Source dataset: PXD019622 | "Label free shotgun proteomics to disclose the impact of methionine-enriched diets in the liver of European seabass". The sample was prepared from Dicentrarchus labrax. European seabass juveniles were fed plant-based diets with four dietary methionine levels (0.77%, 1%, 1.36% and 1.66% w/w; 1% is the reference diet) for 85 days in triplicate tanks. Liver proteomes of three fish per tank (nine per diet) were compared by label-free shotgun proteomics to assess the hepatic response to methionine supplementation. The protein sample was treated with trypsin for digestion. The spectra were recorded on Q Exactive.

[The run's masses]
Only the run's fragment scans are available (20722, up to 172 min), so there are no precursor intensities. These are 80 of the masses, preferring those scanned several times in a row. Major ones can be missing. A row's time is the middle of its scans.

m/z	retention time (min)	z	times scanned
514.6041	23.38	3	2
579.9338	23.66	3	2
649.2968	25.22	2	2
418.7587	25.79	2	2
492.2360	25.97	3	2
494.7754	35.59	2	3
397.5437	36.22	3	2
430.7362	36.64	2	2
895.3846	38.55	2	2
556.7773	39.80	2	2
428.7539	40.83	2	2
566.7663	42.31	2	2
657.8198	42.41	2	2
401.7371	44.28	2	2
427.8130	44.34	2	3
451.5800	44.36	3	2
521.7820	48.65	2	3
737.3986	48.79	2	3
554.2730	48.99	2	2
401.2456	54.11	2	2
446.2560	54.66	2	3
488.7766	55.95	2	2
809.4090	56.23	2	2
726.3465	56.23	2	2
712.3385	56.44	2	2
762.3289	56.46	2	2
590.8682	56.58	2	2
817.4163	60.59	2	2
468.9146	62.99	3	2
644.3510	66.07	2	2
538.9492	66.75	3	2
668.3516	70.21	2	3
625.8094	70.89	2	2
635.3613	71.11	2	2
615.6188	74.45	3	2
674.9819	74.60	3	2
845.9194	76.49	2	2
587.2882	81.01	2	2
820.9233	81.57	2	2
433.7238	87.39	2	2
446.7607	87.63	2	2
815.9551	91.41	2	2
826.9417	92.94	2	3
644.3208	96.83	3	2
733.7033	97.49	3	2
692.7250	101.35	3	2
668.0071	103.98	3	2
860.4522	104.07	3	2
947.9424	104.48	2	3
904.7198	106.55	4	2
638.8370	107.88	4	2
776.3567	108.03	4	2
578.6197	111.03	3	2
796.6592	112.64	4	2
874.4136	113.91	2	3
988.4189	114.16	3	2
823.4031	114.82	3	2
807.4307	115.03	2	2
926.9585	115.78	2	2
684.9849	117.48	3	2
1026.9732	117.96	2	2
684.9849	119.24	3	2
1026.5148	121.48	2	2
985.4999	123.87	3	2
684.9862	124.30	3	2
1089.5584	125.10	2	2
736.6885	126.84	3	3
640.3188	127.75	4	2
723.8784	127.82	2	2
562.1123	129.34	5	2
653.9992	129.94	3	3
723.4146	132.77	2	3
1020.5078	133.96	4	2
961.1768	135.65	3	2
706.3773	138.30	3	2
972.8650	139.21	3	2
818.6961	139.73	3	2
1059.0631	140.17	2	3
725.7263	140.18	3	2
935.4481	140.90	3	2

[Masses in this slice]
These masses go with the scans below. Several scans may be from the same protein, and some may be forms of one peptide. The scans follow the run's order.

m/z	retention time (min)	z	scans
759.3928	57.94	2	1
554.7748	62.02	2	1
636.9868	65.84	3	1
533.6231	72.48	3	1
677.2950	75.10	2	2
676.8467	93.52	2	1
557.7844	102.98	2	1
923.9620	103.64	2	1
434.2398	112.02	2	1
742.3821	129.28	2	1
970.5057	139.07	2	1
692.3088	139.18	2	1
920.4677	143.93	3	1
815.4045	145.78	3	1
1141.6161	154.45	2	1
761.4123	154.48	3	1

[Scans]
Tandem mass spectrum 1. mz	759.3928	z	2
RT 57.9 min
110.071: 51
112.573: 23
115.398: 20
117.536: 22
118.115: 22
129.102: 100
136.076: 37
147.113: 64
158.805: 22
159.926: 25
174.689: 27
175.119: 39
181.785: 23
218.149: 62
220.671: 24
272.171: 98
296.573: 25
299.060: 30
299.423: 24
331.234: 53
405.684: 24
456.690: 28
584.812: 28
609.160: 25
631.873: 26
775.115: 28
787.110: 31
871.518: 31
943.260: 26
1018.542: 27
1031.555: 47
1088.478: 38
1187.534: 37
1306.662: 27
Rank 1: YVSHC[Carbamidomethyl]LDAAAVLAK (99%)
From: Pyruvate dehydrogenase E1 component subunit beta (pdhb, A0A8P4KJZ4)
Peaks accounted for: y1+ (147.113) | y2+ (218.149) | y3+ (331.234) | y9+ (871.518) | y10+ (1031.555) | y11++ (584.812) | b10+ (1088.478) | b11+ (1187.534) | y1-H2O+ (129.102) | imm. H (110.071) | imm. Y (136.076)

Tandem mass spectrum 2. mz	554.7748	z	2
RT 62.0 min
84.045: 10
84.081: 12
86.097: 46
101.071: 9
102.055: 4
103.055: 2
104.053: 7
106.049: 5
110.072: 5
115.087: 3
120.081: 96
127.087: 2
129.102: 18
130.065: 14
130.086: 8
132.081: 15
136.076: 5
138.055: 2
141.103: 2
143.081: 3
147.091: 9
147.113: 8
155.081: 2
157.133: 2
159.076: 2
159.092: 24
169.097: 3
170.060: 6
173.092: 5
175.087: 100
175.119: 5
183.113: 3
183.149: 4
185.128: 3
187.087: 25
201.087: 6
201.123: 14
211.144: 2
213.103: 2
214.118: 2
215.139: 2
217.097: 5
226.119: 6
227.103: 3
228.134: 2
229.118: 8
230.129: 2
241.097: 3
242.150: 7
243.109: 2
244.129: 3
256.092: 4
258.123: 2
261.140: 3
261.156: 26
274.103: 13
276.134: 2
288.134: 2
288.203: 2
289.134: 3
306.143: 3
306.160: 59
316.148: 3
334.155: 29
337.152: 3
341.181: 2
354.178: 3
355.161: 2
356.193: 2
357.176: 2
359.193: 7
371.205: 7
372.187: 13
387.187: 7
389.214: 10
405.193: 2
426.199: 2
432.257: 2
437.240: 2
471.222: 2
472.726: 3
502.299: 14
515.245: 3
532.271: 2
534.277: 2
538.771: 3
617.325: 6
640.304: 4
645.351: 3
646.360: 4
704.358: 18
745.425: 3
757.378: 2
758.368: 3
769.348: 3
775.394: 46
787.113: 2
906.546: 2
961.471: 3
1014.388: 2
Rank 1: FWASDLQNK (99%)
From: Long-chain specific acyl-CoA dehydrogenase, mitochondrial (acadl, A0A8C4IX49)
Peaks accounted for: y1+ (147.113) | y2+ (261.156) | y3+ (389.214) | y4+ (502.299) | y5+ (617.325) | y6+ (704.358) | y7+ (775.394) | y8+ (961.471) | b2+ (334.155) | b3+ (405.193) | y1-H2O+ (129.102) | y1-NH3+ (130.086) | y2-NH3+ (244.129) | y3-H2O+ (371.205) | y3-NH3+ (372.187) | y7-H2O+ (757.378) | y7-NH3+ (758.368) | y8-NH3++ (472.726) | b2-H2O+ (316.148) | a2+ (306.160) | int AS (159.076) | int DL-CO (201.123) | int DL (229.118) | int WA-CO (230.129) | int LQ (242.150) | int QN (243.109) | int ASD-H2O (256.092) | int WA (258.123) | int ASD (274.103) | int LQN (356.193) | int DLQ (357.176) | int ASDL (387.187) | int DLQN (471.222) | imm. Q-NH3 (84.045) | imm. K-NH3 (84.081) | imm. L/I (86.097) | imm. Q (101.071) | imm. F (120.081) | imm. W (159.092)

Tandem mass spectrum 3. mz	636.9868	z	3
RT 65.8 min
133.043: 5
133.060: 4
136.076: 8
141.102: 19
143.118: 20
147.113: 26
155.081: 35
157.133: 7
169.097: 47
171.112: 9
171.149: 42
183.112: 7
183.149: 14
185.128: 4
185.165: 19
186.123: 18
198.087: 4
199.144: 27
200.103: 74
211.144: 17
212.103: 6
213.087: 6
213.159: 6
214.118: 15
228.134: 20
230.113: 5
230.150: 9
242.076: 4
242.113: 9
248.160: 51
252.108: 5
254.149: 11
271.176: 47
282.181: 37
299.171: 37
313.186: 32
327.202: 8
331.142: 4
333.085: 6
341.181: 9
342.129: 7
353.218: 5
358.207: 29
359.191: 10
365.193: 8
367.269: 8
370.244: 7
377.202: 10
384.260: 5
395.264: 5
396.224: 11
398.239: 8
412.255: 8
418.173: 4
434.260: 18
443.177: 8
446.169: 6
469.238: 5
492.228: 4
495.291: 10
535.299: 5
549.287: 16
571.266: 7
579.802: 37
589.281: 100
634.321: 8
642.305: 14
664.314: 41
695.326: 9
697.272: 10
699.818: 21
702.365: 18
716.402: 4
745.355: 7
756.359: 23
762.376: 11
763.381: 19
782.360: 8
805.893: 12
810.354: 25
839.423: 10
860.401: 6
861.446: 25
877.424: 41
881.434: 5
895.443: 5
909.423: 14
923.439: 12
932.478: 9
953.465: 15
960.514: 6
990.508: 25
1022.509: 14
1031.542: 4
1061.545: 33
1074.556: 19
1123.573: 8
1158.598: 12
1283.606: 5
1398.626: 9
Rank 1: not identified

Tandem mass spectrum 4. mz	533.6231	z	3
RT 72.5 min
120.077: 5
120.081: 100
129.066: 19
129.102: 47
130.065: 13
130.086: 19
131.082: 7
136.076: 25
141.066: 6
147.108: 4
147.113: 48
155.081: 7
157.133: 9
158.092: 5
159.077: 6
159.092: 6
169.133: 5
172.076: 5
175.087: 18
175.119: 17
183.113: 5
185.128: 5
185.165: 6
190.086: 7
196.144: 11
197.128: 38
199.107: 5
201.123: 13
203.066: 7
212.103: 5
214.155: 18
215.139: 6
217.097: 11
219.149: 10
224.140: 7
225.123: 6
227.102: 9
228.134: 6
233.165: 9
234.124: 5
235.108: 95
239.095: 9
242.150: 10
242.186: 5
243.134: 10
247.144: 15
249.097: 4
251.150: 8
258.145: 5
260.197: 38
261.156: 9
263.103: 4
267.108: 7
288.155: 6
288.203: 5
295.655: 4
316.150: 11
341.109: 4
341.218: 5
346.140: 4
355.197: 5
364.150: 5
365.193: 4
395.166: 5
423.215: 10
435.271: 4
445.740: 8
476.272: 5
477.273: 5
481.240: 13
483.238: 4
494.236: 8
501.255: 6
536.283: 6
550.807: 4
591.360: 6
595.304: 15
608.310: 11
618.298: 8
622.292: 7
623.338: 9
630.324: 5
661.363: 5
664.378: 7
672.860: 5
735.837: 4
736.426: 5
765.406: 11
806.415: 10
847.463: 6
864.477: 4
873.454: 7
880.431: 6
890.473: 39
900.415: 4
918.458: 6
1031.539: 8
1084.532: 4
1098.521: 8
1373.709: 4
Rank 1: QIGAEHVQIFTDIK (99%)
From: Zgc:162297 (zgc:162297, A0A8P4G5M6)
Peaks accounted for: y1+ (147.113) | y2+ (260.197) | y4+ (476.272) | y5+ (623.338) | y6+ (736.426) | y7+ (864.477) | y9++ (550.807) | b2+ (242.150) | y1-H2O+ (129.102) | y1-NH3+ (130.086) | y2-H2O+ (242.186) | y7-NH3+ (847.463) | b2-H2O+ (224.140) | b2-NH3+ (225.123) | b5-H2O+ (481.240) | b6-H2O+ (618.298) | b8-H2O++ (423.215) | a2+ (214.155) | int VQI (341.218) | int FTD-H2O (346.140) | int FTD (364.150) | int HVQ (365.193) | int GAEH (395.166) | int EHVQ (494.236) | imm. F (120.081)

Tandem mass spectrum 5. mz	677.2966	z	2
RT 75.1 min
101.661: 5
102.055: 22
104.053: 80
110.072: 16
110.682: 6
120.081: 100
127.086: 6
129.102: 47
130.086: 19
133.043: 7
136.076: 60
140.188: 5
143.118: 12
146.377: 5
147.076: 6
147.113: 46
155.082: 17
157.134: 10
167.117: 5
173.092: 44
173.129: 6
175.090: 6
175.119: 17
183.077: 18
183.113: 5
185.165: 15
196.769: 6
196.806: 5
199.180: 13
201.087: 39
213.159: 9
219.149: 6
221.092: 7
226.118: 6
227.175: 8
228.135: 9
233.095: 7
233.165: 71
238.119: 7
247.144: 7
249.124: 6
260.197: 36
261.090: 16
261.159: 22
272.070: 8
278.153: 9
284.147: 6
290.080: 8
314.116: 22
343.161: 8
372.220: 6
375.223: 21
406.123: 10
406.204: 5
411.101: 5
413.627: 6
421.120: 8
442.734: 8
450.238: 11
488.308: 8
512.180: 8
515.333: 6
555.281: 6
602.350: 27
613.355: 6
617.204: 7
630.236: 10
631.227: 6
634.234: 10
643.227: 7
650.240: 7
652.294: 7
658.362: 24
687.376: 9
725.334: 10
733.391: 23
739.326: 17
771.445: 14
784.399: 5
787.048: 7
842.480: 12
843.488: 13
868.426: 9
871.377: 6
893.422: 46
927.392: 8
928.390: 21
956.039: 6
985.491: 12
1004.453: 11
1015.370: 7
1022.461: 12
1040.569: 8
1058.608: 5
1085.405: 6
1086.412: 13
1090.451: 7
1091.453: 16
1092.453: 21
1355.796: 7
Rank 1: EAMEC[Carbamidomethyl]MNLDIK (99%)
From: Poly [ADP-ribose] polymerase (A0A8P4FXR8)
Peaks accounted for: y1+ (147.113) | y2+ (260.197) | y3+ (375.223) | y4+ (488.308) | y5+ (602.350) | y6+ (733.391) | y7+ (893.422) | y8+ (1022.461) | b2+ (201.087) | y1-H2O+ (129.102) | y1-NH3+ (130.086) | y8-H2O+ (1004.453) | b2-H2O+ (183.077) | b3-H2O+ (314.116) | a1+ (102.055) | a2+ (173.092) | int NLD (343.161) | int C[Carbamidomethyl]MN (406.123) | int MEC[Carbamidomethyl] (421.120) | imm. M (104.053) | imm. C(cam) (133.043)
Another precursor seems to contribute: LFYGMSSDTAMK (2+), giving b2+ (261.159) | y2+ (278.153) | y4+ (450.238) | y6+ (652.294) | y7+ (739.326) | y9+ (927.392) | y10+ (1090.451)

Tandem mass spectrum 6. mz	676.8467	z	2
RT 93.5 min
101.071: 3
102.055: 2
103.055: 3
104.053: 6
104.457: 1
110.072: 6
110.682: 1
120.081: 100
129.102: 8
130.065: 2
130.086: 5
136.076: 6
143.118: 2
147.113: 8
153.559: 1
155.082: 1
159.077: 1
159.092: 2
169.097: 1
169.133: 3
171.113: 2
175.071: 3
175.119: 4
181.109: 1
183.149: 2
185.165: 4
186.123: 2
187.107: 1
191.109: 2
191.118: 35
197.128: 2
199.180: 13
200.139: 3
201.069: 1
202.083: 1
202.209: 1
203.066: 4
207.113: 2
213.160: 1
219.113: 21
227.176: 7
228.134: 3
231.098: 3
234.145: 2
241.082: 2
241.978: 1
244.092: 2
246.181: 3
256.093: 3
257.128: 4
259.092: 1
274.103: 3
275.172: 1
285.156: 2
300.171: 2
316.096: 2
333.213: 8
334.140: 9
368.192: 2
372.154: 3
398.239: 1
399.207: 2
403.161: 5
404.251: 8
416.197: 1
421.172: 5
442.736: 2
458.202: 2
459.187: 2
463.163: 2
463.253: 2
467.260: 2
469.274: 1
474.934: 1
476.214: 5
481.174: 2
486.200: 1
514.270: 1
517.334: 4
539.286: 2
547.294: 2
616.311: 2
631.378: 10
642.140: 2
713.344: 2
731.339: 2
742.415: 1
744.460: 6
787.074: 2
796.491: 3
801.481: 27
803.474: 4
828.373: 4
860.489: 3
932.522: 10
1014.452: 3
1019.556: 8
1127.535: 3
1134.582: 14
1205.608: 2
Rank 1: FADSMGLNLASVK (99%)
From: Protein phosphatase 1 regulatory subunit 3G (ppp1r3g, A0A8P4FXZ4)
Peaks accounted for: y1+ (147.113) | y2+ (246.181) | y3+ (333.213) | y4+ (404.251) | y5+ (517.334) | y6+ (631.378) | y7+ (744.460) | y8+ (801.481) | y9+ (932.522) | y10+ (1019.556) | y11+ (1134.582) | y12+ (1205.608) | b2+ (219.113) | b3+ (334.140) | b4+ (421.172) | y1-H2O+ (129.102) | y1-NH3+ (130.086) | b4-H2O+ (403.161) | a2+ (191.118) | int GL-CO (143.118) | int AS (159.077) | int SV-H2O (169.097) | int GL (171.113) | int DS-CO (175.071) | int SV (187.107) | int LN-CO (200.139) | int DS (203.066) | int LN (228.134) | int ADS-H2O (256.093) | int ADS (274.103) | int GLN (285.156) | int GLNL (398.239) | int MGLN (416.197) | imm. M (104.053) | imm. F (120.081)

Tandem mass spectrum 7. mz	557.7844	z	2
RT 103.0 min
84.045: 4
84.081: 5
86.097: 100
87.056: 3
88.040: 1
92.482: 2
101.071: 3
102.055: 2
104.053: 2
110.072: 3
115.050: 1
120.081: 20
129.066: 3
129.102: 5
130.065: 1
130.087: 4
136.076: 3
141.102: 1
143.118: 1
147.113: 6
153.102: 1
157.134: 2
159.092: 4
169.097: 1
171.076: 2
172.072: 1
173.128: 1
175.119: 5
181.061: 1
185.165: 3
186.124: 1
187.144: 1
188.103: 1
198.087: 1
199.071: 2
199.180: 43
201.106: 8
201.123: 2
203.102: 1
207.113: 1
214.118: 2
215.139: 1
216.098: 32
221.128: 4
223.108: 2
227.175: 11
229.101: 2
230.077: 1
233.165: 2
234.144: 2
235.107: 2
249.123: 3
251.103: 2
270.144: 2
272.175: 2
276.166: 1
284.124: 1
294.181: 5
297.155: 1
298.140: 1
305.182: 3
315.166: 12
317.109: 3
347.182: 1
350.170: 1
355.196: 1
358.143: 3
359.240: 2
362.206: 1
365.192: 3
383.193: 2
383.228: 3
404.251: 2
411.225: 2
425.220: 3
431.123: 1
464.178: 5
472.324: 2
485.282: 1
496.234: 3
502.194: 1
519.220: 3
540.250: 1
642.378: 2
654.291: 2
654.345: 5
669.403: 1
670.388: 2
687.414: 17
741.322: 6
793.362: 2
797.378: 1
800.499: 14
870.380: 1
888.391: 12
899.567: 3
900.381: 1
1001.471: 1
Rank 1: LIFSNDMFK (99%)
From: Poly [ADP-ribose] polymerase (A0A8P4FXR8)
Peaks accounted for: y1+ (147.113) | y2+ (294.181) | y3+ (425.220) | y4+ (540.250) | y5+ (654.291) | y6+ (741.322) | y7+ (888.391) | y8+ (1001.471) | b2+ (227.175) | y1-H2O+ (129.102) | y1-NH3+ (130.087) | y7-H2O+ (870.380) | a2+ (199.180) | int FS-CO (207.113) | int ND (230.077) | int FS (235.107) | int SND (317.109) | int FSND (464.178) | imm. K-NH3 (84.081) | imm. L/I (86.097) | imm. N (87.056) | imm. D (88.040) | imm. M (104.053) | imm. F (120.081)
Another precursor seems to contribute: TNVIQSLLAR (2+), giving y1+ (175.119) | b2+ (216.098) | b3+ (315.166) | y3+ (359.240) | y4+ (472.324) | y6+ (687.414) | y7+ (800.499) | y8+ (899.567)

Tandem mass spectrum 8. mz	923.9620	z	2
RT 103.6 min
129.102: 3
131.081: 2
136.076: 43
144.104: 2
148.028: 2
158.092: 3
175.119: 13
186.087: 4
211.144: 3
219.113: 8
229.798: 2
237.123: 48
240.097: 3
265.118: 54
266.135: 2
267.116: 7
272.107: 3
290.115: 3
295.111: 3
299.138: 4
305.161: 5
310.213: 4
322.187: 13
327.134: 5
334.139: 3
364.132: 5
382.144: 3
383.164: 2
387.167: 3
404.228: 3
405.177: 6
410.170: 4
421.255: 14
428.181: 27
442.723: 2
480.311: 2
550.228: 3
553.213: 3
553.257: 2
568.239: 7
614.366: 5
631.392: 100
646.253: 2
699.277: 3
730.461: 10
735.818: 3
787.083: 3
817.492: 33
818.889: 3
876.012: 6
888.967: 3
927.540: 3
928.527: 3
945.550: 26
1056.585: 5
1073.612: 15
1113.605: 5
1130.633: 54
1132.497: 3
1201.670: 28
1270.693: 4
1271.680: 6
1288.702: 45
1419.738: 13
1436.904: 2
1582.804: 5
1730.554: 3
Rank 1: TYYMSAGQQSVPIVFR (99%)
From: Pyruvate dehydrogenase E1 component subunit beta (pdhb, A0A8P4KJZ4)
Peaks accounted for: y1+ (175.119) | y2+ (322.187) | y3+ (421.255) | y5+ (631.392) | y6+ (730.461) | y7+ (817.492) | y8+ (945.550) | y9+ (1073.612) | y10+ (1130.633) | y11+ (1201.670) | y12+ (1288.702) | y13+ (1419.738) | y14+ (1582.804) | b2+ (265.118) | b3+ (428.181) | b5+ (646.253) | y1-NH3+ (158.092) | y2-NH3+ (305.161) | y3-NH3+ (404.228) | y5-NH3+ (614.366) | y8-H2O+ (927.540) | y8-NH3+ (928.527) | y9-NH3+ (1056.585) | y10-NH3+ (1113.605) | y12-H2O+ (1270.693) | y12-NH3+ (1271.680) | b3-H2O+ (410.170) | b6-H2O+ (699.277) | a2+ (237.123) | int GQ (186.087) | int PI (211.144) | int YM-CO (267.116) | int MSA-H2O (272.107) | int MSA (290.115) | int YM (295.111) | int YY-CO (299.138) | int VPI (310.213) | int YY (327.134) | int YMS-H2O (364.132) | int YMS (382.144) | imm. Y (136.076)

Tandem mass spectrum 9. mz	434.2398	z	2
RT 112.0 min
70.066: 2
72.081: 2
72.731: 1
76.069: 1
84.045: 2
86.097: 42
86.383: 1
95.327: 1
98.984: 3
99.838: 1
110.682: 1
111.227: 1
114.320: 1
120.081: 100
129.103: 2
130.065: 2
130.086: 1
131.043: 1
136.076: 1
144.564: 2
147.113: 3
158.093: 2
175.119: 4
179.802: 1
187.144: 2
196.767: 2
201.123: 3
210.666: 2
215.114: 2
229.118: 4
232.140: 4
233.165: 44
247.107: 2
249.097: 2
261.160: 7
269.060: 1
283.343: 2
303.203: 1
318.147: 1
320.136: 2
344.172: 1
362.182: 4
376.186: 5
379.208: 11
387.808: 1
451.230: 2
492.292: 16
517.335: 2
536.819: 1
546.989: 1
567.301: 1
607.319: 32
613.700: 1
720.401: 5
Rank 1: FLDLFGR (99%)
From: Zgc:162297 (zgc:162297, A0A8P4G5M6)
Peaks accounted for: y1+ (175.119) | y2+ (232.140) | y3+ (379.208) | y4+ (492.292) | y5+ (607.319) | y6+ (720.401) | b2+ (261.160) | b3+ (376.186) | y1-NH3+ (158.093) | y2-NH3+ (215.114) | y3-NH3+ (362.182) | a2+ (233.165) | int LD-CO (201.123) | int LD (229.118) | imm. L/I (86.097) | imm. F (120.081)

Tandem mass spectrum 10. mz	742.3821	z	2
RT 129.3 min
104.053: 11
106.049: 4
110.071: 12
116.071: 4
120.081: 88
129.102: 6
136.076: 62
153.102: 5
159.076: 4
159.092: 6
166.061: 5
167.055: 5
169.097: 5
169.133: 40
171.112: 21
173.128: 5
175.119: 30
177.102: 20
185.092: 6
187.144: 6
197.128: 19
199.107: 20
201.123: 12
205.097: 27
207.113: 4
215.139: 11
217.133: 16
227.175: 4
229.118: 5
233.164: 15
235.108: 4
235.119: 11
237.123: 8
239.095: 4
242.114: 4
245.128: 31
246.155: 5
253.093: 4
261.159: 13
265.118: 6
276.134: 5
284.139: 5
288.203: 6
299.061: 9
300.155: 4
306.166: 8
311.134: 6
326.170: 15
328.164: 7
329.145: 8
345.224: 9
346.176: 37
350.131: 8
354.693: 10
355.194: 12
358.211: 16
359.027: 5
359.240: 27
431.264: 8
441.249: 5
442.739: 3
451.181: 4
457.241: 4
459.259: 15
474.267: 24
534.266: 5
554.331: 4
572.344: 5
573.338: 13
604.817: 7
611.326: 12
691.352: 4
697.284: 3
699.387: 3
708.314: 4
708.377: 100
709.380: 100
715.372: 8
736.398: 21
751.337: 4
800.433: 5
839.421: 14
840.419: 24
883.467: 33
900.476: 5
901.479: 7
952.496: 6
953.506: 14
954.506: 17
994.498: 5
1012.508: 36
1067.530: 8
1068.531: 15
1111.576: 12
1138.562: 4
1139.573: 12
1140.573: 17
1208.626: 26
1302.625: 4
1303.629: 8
Rank 1: GFAPVEFYVEGLR (99%)
From: Glyceronephosphate O-acyltransferase 2 (gnpat2, A0A8P4GG48)
Peaks accounted for: y1+ (175.119) | y2+ (288.203) | y3+ (345.224) | y4+ (474.267) | y5+ (573.338) | y6+ (736.398) | y7+ (883.467) | y8+ (1012.508) | y9+ (1111.576) | y10+ (1208.626) | y10++ (604.817) | b2+ (205.097) | b3+ (276.134) | y4-NH3+ (457.241) | y8-H2O+ (994.498) | a2+ (177.102) | int EGL (300.155) | int PVE (326.170) | imm. F (120.081) | imm. Y (136.076)

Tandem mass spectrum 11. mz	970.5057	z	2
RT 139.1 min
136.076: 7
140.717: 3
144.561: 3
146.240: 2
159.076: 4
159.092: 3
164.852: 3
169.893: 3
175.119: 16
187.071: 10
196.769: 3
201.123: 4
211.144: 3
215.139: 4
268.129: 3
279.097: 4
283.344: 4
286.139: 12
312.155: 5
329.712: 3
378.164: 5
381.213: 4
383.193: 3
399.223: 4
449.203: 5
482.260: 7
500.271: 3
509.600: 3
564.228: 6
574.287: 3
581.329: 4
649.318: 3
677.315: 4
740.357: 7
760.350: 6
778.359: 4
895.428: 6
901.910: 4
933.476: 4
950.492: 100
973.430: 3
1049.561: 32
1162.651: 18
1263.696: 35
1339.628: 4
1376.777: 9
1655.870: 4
Rank 1: GEVYDITLVPISISYDR (99%)
From: Glyceronephosphate O-acyltransferase 2 (gnpat2, A0A8P4GG48)
Peaks accounted for: y1+ (175.119) | y6+ (740.357) | y8+ (950.492) | y9+ (1049.561) | y10+ (1162.651) | y11+ (1263.696) | y12+ (1376.777) | b2+ (187.071) | b3+ (286.139) | b4+ (449.203) | b5+ (564.228) | b6+ (677.315) | b7+ (778.359) | y8-NH3+ (933.476) | b3-H2O+ (268.129) | b7-H2O+ (760.350) | a2+ (159.076) | a6+ (649.318) | int IS (201.123) | int PI (211.144) | int IT (215.139) | int YD (279.097) | int VYD (378.164) | imm. Y (136.076)

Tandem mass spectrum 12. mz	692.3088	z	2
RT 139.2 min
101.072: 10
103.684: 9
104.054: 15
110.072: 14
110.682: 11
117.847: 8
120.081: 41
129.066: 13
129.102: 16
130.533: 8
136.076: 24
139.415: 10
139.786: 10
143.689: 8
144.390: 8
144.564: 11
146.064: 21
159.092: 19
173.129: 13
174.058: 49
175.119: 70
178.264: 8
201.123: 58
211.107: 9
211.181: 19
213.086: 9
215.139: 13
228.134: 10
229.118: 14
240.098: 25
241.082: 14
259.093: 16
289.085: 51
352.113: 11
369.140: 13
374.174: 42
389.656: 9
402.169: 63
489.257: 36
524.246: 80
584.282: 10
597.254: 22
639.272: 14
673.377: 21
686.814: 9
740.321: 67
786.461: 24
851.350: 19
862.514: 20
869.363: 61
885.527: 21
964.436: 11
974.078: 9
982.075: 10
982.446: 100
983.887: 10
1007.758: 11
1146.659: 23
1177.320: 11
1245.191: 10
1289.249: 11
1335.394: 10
Rank 1: [Acetyl]-MDILETDAYDR (99%)
From: lysoplasmalogenase (tmem86b, A0A8C4IAU1)
Peaks accounted for: y1+ (175.119) | y4+ (524.246) | y5+ (639.272) | y6+ (740.321) | y7+ (869.363) | y8+ (982.446) | b1+ (174.058) | b2+ (289.085) | b3+ (402.169) | y7-H2O+ (851.350) | y8-H2O+ (964.436) | a1+ (146.064) | a3+ (374.174) | int DI-CO (201.123) | int DI (229.118) | imm. M (104.054) | imm. Y (136.076)

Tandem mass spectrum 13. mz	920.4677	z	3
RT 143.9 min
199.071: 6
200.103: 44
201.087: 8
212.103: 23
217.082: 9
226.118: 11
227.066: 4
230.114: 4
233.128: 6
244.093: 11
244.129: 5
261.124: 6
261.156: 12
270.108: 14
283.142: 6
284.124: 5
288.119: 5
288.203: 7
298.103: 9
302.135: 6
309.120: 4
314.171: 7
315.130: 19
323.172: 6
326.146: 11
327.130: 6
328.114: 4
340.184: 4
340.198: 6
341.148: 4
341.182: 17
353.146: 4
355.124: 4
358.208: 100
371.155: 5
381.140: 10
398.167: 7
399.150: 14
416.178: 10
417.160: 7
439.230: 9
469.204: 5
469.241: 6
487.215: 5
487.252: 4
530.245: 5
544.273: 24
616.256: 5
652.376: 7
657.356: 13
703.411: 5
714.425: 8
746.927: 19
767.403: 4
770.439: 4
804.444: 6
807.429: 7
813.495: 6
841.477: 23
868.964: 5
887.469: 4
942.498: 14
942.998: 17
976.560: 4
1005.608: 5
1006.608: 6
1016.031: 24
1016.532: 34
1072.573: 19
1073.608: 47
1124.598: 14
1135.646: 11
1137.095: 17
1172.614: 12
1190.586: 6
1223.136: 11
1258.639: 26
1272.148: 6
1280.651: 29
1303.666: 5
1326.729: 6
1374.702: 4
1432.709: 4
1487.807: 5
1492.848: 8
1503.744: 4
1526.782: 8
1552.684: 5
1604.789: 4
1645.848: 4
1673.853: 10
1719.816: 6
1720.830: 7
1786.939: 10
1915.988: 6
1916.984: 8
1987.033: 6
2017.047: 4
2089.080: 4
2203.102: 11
Rank 1: AQDTAELFFEDVRLPADALLGEPNK (99%)
From: Long-chain specific acyl-CoA dehydrogenase, mitochondrial (acadl, A0A8C4IX49)
Peaks accounted for: y2+ (261.156) | y3+ (358.208) | y4+ (487.252) | y4++ (244.129) | y5+ (544.273) | y6+ (657.356) | y7+ (770.439) | y8+ (841.477) | y11+ (1124.598) | y14+ (1492.848) | y14++ (746.927) | y15++ (804.444) | y16++ (868.964) | y17++ (942.498) | y18++ (1016.031) | y19++ (1072.573) | y21++ (1172.614) | y22++ (1223.136) | y23++ (1280.651) | b2+ (200.103) | b3+ (315.130) | b4+ (416.178) | b5+ (487.215) | b6+ (616.256) | y3-H2O+ (340.198) | y3-NH3+ (341.182) | y4-H2O+ (469.241) | y23-NH3++ (1272.148) | b3-NH3+ (298.103) | b4-H2O+ (398.167) | b4-NH3+ (399.150) | b5-H2O+ (469.204) | int DT-H2O (199.071) | int AE (201.087) | int PN (212.103) | int DT (217.082) | int QD (244.093) | int DTA-H2O (270.108) | int PAD (284.124) | int DTA (288.119) | int TAE (302.135) | int AEL (314.171) | int EPN (341.148) | int DTAE (417.160) | y17++ M+1 (942.998) | y18++ M+1 (1016.532)

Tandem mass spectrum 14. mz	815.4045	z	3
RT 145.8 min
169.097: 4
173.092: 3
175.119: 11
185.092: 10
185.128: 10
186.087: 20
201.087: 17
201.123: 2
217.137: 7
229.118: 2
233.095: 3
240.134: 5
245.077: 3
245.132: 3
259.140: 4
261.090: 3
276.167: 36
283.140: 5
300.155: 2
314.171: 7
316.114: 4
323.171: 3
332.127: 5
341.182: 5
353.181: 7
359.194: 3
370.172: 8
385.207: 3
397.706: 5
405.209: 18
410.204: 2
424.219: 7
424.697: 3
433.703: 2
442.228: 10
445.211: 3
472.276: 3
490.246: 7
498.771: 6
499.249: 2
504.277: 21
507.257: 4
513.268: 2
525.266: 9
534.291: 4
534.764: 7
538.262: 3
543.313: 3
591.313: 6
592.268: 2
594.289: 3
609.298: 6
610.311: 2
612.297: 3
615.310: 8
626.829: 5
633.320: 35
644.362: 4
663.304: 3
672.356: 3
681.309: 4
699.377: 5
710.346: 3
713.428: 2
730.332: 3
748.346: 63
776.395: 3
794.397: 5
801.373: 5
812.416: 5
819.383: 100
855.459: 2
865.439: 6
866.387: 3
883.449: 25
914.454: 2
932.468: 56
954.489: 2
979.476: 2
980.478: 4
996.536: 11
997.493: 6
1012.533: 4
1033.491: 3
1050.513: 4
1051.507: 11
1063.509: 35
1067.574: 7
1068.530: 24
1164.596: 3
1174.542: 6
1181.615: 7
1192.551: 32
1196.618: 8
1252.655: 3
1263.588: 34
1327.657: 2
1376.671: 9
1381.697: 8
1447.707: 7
Rank 1: NAPSPAATSSLAIAEMIADEVETR (99%)
From: L-2-hydroxyglutarate dehydrogenase, mitochondrial (l2hgdh, A0A8C4IQ18)
Peaks accounted for: y1+ (175.119) | y2+ (276.167) | y3+ (405.209) | y4+ (504.277) | y5+ (633.320) | y6+ (748.346) | y7+ (819.383) | y8+ (932.468) | y9+ (1063.509) | y10+ (1192.551) | y11+ (1263.588) | y12+ (1376.671) | y13+ (1447.707) | b2+ (186.087) | b3+ (283.140) | b4+ (370.172) | b6+ (538.262) | b7+ (609.298) | b8+ (710.346) | b11+ (997.493) | b12+ (1068.530) | b13+ (1181.615) | b14+ (1252.655) | b15+ (1381.697) | y2-NH3+ (259.140) | y5-H2O+ (615.310) | y6-H2O+ (730.332) | y7-H2O+ (801.373) | y8-H2O+ (914.454) | y10-H2O+ (1174.542) | b7-NH3+ (592.268) | b11-H2O+ (979.476) | b12-H2O+ (1050.513) | b12-NH3+ (1051.507) | b13-NH3+ (1164.596) | int AP (169.097) | int AT (173.092) | int PS (185.092) | int LA (185.128) | int AE (201.087) | int SL (201.123) | int MI-CO (217.137) | int EV (229.118) | int EM-CO (233.095) | int PAA (240.134) | int DE (245.077) | int MI (245.132) | int EM (261.090) | int IAD (300.155) | int IAE (314.171) | int ADE (316.114) | int AEM (332.127) | int PAAT (341.182) | int APSP (353.181) | int SSLA (359.194) | int AIAE (385.207) | int PSPAA (424.219) | int IAEM (445.211) | int PSPAAT (525.266)

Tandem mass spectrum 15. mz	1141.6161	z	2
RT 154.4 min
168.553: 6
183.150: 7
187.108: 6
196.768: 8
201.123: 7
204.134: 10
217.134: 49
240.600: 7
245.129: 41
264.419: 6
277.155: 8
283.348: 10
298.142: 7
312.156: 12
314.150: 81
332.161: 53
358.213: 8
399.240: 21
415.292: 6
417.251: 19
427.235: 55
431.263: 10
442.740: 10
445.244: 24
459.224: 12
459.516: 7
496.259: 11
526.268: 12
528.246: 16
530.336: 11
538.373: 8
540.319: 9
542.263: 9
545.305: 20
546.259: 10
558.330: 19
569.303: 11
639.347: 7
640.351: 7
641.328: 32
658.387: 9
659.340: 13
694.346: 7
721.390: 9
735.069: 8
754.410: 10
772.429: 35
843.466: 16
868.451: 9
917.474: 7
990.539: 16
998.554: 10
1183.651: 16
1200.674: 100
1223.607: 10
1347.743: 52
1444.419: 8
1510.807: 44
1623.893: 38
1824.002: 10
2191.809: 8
Rank 1: DVPFSIIYFPLFANLNNLGK (99%)
From: Mitochondrial glutamate carrier 1 (slc25a22a, A0A8P4G680)
Peaks accounted for: y2+ (204.134) | y4+ (431.263) | y5+ (545.305) | y6+ (658.387) | y8+ (843.466) | y9+ (990.539) | y11+ (1200.674) | y12+ (1347.743) | y14+ (1623.893) | y16+ (1824.002) | b3+ (312.156) | b4+ (459.224) | b5+ (546.259) | b6+ (659.340) | b7+ (772.429) | b13+ (1510.807) | y11-NH3+ (1183.651) | b5-H2O+ (528.246) | b6-H2O+ (641.328) | b7-H2O+ (754.410) | b8-H2O+ (917.474) | a2+ (187.108) | int SI (201.123) | int PF-CO (217.134) | int PF (245.129) | int IY (277.155) | int PFS-H2O (314.150) | int PFS (332.161) | int FPL (358.213) | int PFSI (445.244) | int PFSII (558.330) | int PFSIIY (721.390)

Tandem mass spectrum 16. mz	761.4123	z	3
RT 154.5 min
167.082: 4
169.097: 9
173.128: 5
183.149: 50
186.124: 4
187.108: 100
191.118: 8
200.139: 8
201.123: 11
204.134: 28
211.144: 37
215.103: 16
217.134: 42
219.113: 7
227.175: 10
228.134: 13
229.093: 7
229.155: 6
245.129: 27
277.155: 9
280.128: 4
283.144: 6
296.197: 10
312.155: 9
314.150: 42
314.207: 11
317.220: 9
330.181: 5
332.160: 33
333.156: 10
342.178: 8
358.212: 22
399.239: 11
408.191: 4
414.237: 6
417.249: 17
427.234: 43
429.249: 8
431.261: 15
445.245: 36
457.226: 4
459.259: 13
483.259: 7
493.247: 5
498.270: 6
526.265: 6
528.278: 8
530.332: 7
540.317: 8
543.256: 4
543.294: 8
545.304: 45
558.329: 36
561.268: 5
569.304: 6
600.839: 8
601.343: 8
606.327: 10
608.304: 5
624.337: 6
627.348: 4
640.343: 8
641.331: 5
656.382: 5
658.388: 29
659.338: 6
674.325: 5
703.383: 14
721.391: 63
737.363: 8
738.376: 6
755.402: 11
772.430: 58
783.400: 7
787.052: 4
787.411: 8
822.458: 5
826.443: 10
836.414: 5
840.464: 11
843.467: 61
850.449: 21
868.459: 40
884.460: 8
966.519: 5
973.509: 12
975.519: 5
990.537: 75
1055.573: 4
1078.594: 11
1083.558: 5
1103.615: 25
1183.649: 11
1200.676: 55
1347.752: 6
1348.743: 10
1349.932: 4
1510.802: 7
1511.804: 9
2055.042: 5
Same neutral mass as scan 15, at another charge and at about the same time. Shared peaks include that scan's y2+, y4+, y5+, y6+, y8+, y9+, y11+ and y12+.
Rank 1: DVPFSIIYFPLFANLNNLGK (99%)
From: Mitochondrial glutamate carrier 1 (slc25a22a, A0A8P4G680)
Peaks accounted for: y2+ (204.134) | y3+ (317.220) | y4+ (431.261) | y5+ (545.304) | y6+ (658.388) | y8+ (843.467) | y9+ (990.537) | y10+ (1103.615) | y11+ (1200.676) | y11++ (600.839) | y12+ (1347.752) | b2+ (215.103) | b3+ (312.155) | b6+ (659.338) | b7+ (772.430) | b13+ (1510.802) | y2-H2O+ (186.124) | y4-NH3+ (414.237) | y5-NH3+ (528.278) | y8-NH3+ (826.443) | y9-NH3+ (973.509) | y11-NH3+ (1183.649) | b6-H2O+ (641.331) | a2+ (187.108) | parent-H2O+++ (755.402) | int SII-H2O (296.197) | int PFS-H2O (314.150) | int SII (314.207) | int PFS (332.160) | int FAN (333.156) | int NLN (342.178) | int FPL (358.212) | int YFP (408.191) | int PLFA (429.249) | int PFSI (445.245) | int PLFAN (543.294) | int PFSII (558.329) | int PFSIIY (721.391) | y11++ M+1 (601.343) | b13+ M+1 (1511.804)

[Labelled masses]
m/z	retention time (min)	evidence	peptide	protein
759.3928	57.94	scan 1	YVSHC[Carbamidomethyl]LDAAAVLAK	pdhb
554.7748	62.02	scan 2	FWASDLQNK	acadl
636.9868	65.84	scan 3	unknown	-
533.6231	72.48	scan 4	QIGAEHVQIFTDIK	Zgc:162297 (A0A8P4G5M6)
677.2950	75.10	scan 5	EAMEC[Carbamidomethyl]MNLDIK	Poly [ADP-ribose] polymerase (A0A8P4FXR8)
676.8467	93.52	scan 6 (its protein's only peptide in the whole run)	FADSMGLNLASVK	ppp1r3g (rests on one peptide)
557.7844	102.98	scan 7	LIFSNDMFK	Poly [ADP-ribose] polymerase (A0A8P4FXR8)
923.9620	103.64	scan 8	TYYMSAGQQSVPIVFR	pdhb
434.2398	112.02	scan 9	FLDLFGR	Zgc:162297 (A0A8P4G5M6)
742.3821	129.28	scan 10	GFAPVEFYVEGLR	gnpat2
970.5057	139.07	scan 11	GEVYDITLVPISISYDR	gnpat2
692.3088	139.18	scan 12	[Acetyl]-MDILETDAYDR	tmem86b
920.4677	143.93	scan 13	AQDTAELFFEDVRLPADALLGEPNK	acadl
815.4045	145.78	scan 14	NAPSPAATSSLAIAEMIADEVETR	l2hgdh
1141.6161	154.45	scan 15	DVPFSIIYFPLFANLNNLGK	slc25a22a
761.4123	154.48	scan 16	DVPFSIIYFPLFANLNNLGK	slc25a22a

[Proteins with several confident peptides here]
- Scans 1 and 8: 2 peptides of Pyruvate dehydrogenase E1 component subunit beta (pdhb, A0A8P4KJZ4). These scans cover residues 131-146 and 246-259 of its 360 residues.
- Scans 2 and 13: 2 peptides of Long-chain specific acyl-CoA dehydrogenase, mitochondrial (acadl, A0A8C4IX49). These scans cover residues 289-313 and 404-412 of its 464 residues.
- Scans 4 and 9: 2 peptides of Zgc:162297 (zgc:162297, A0A8P4G5M6). These scans cover residues 3-9 and 146-159 of its 268 residues.
- Scans 5 and 7: 2 peptides of Poly [ADP-ribose] polymerase (A0A8P4FXR8). These scans cover residues 192-211 of its 500 residues.
- Scans 10 and 11: 2 peptides of Glyceronephosphate O-acyltransferase 2 (gnpat2, A0A8P4GG48). These scans cover residues 218-230 and 254-270 of its 678 residues.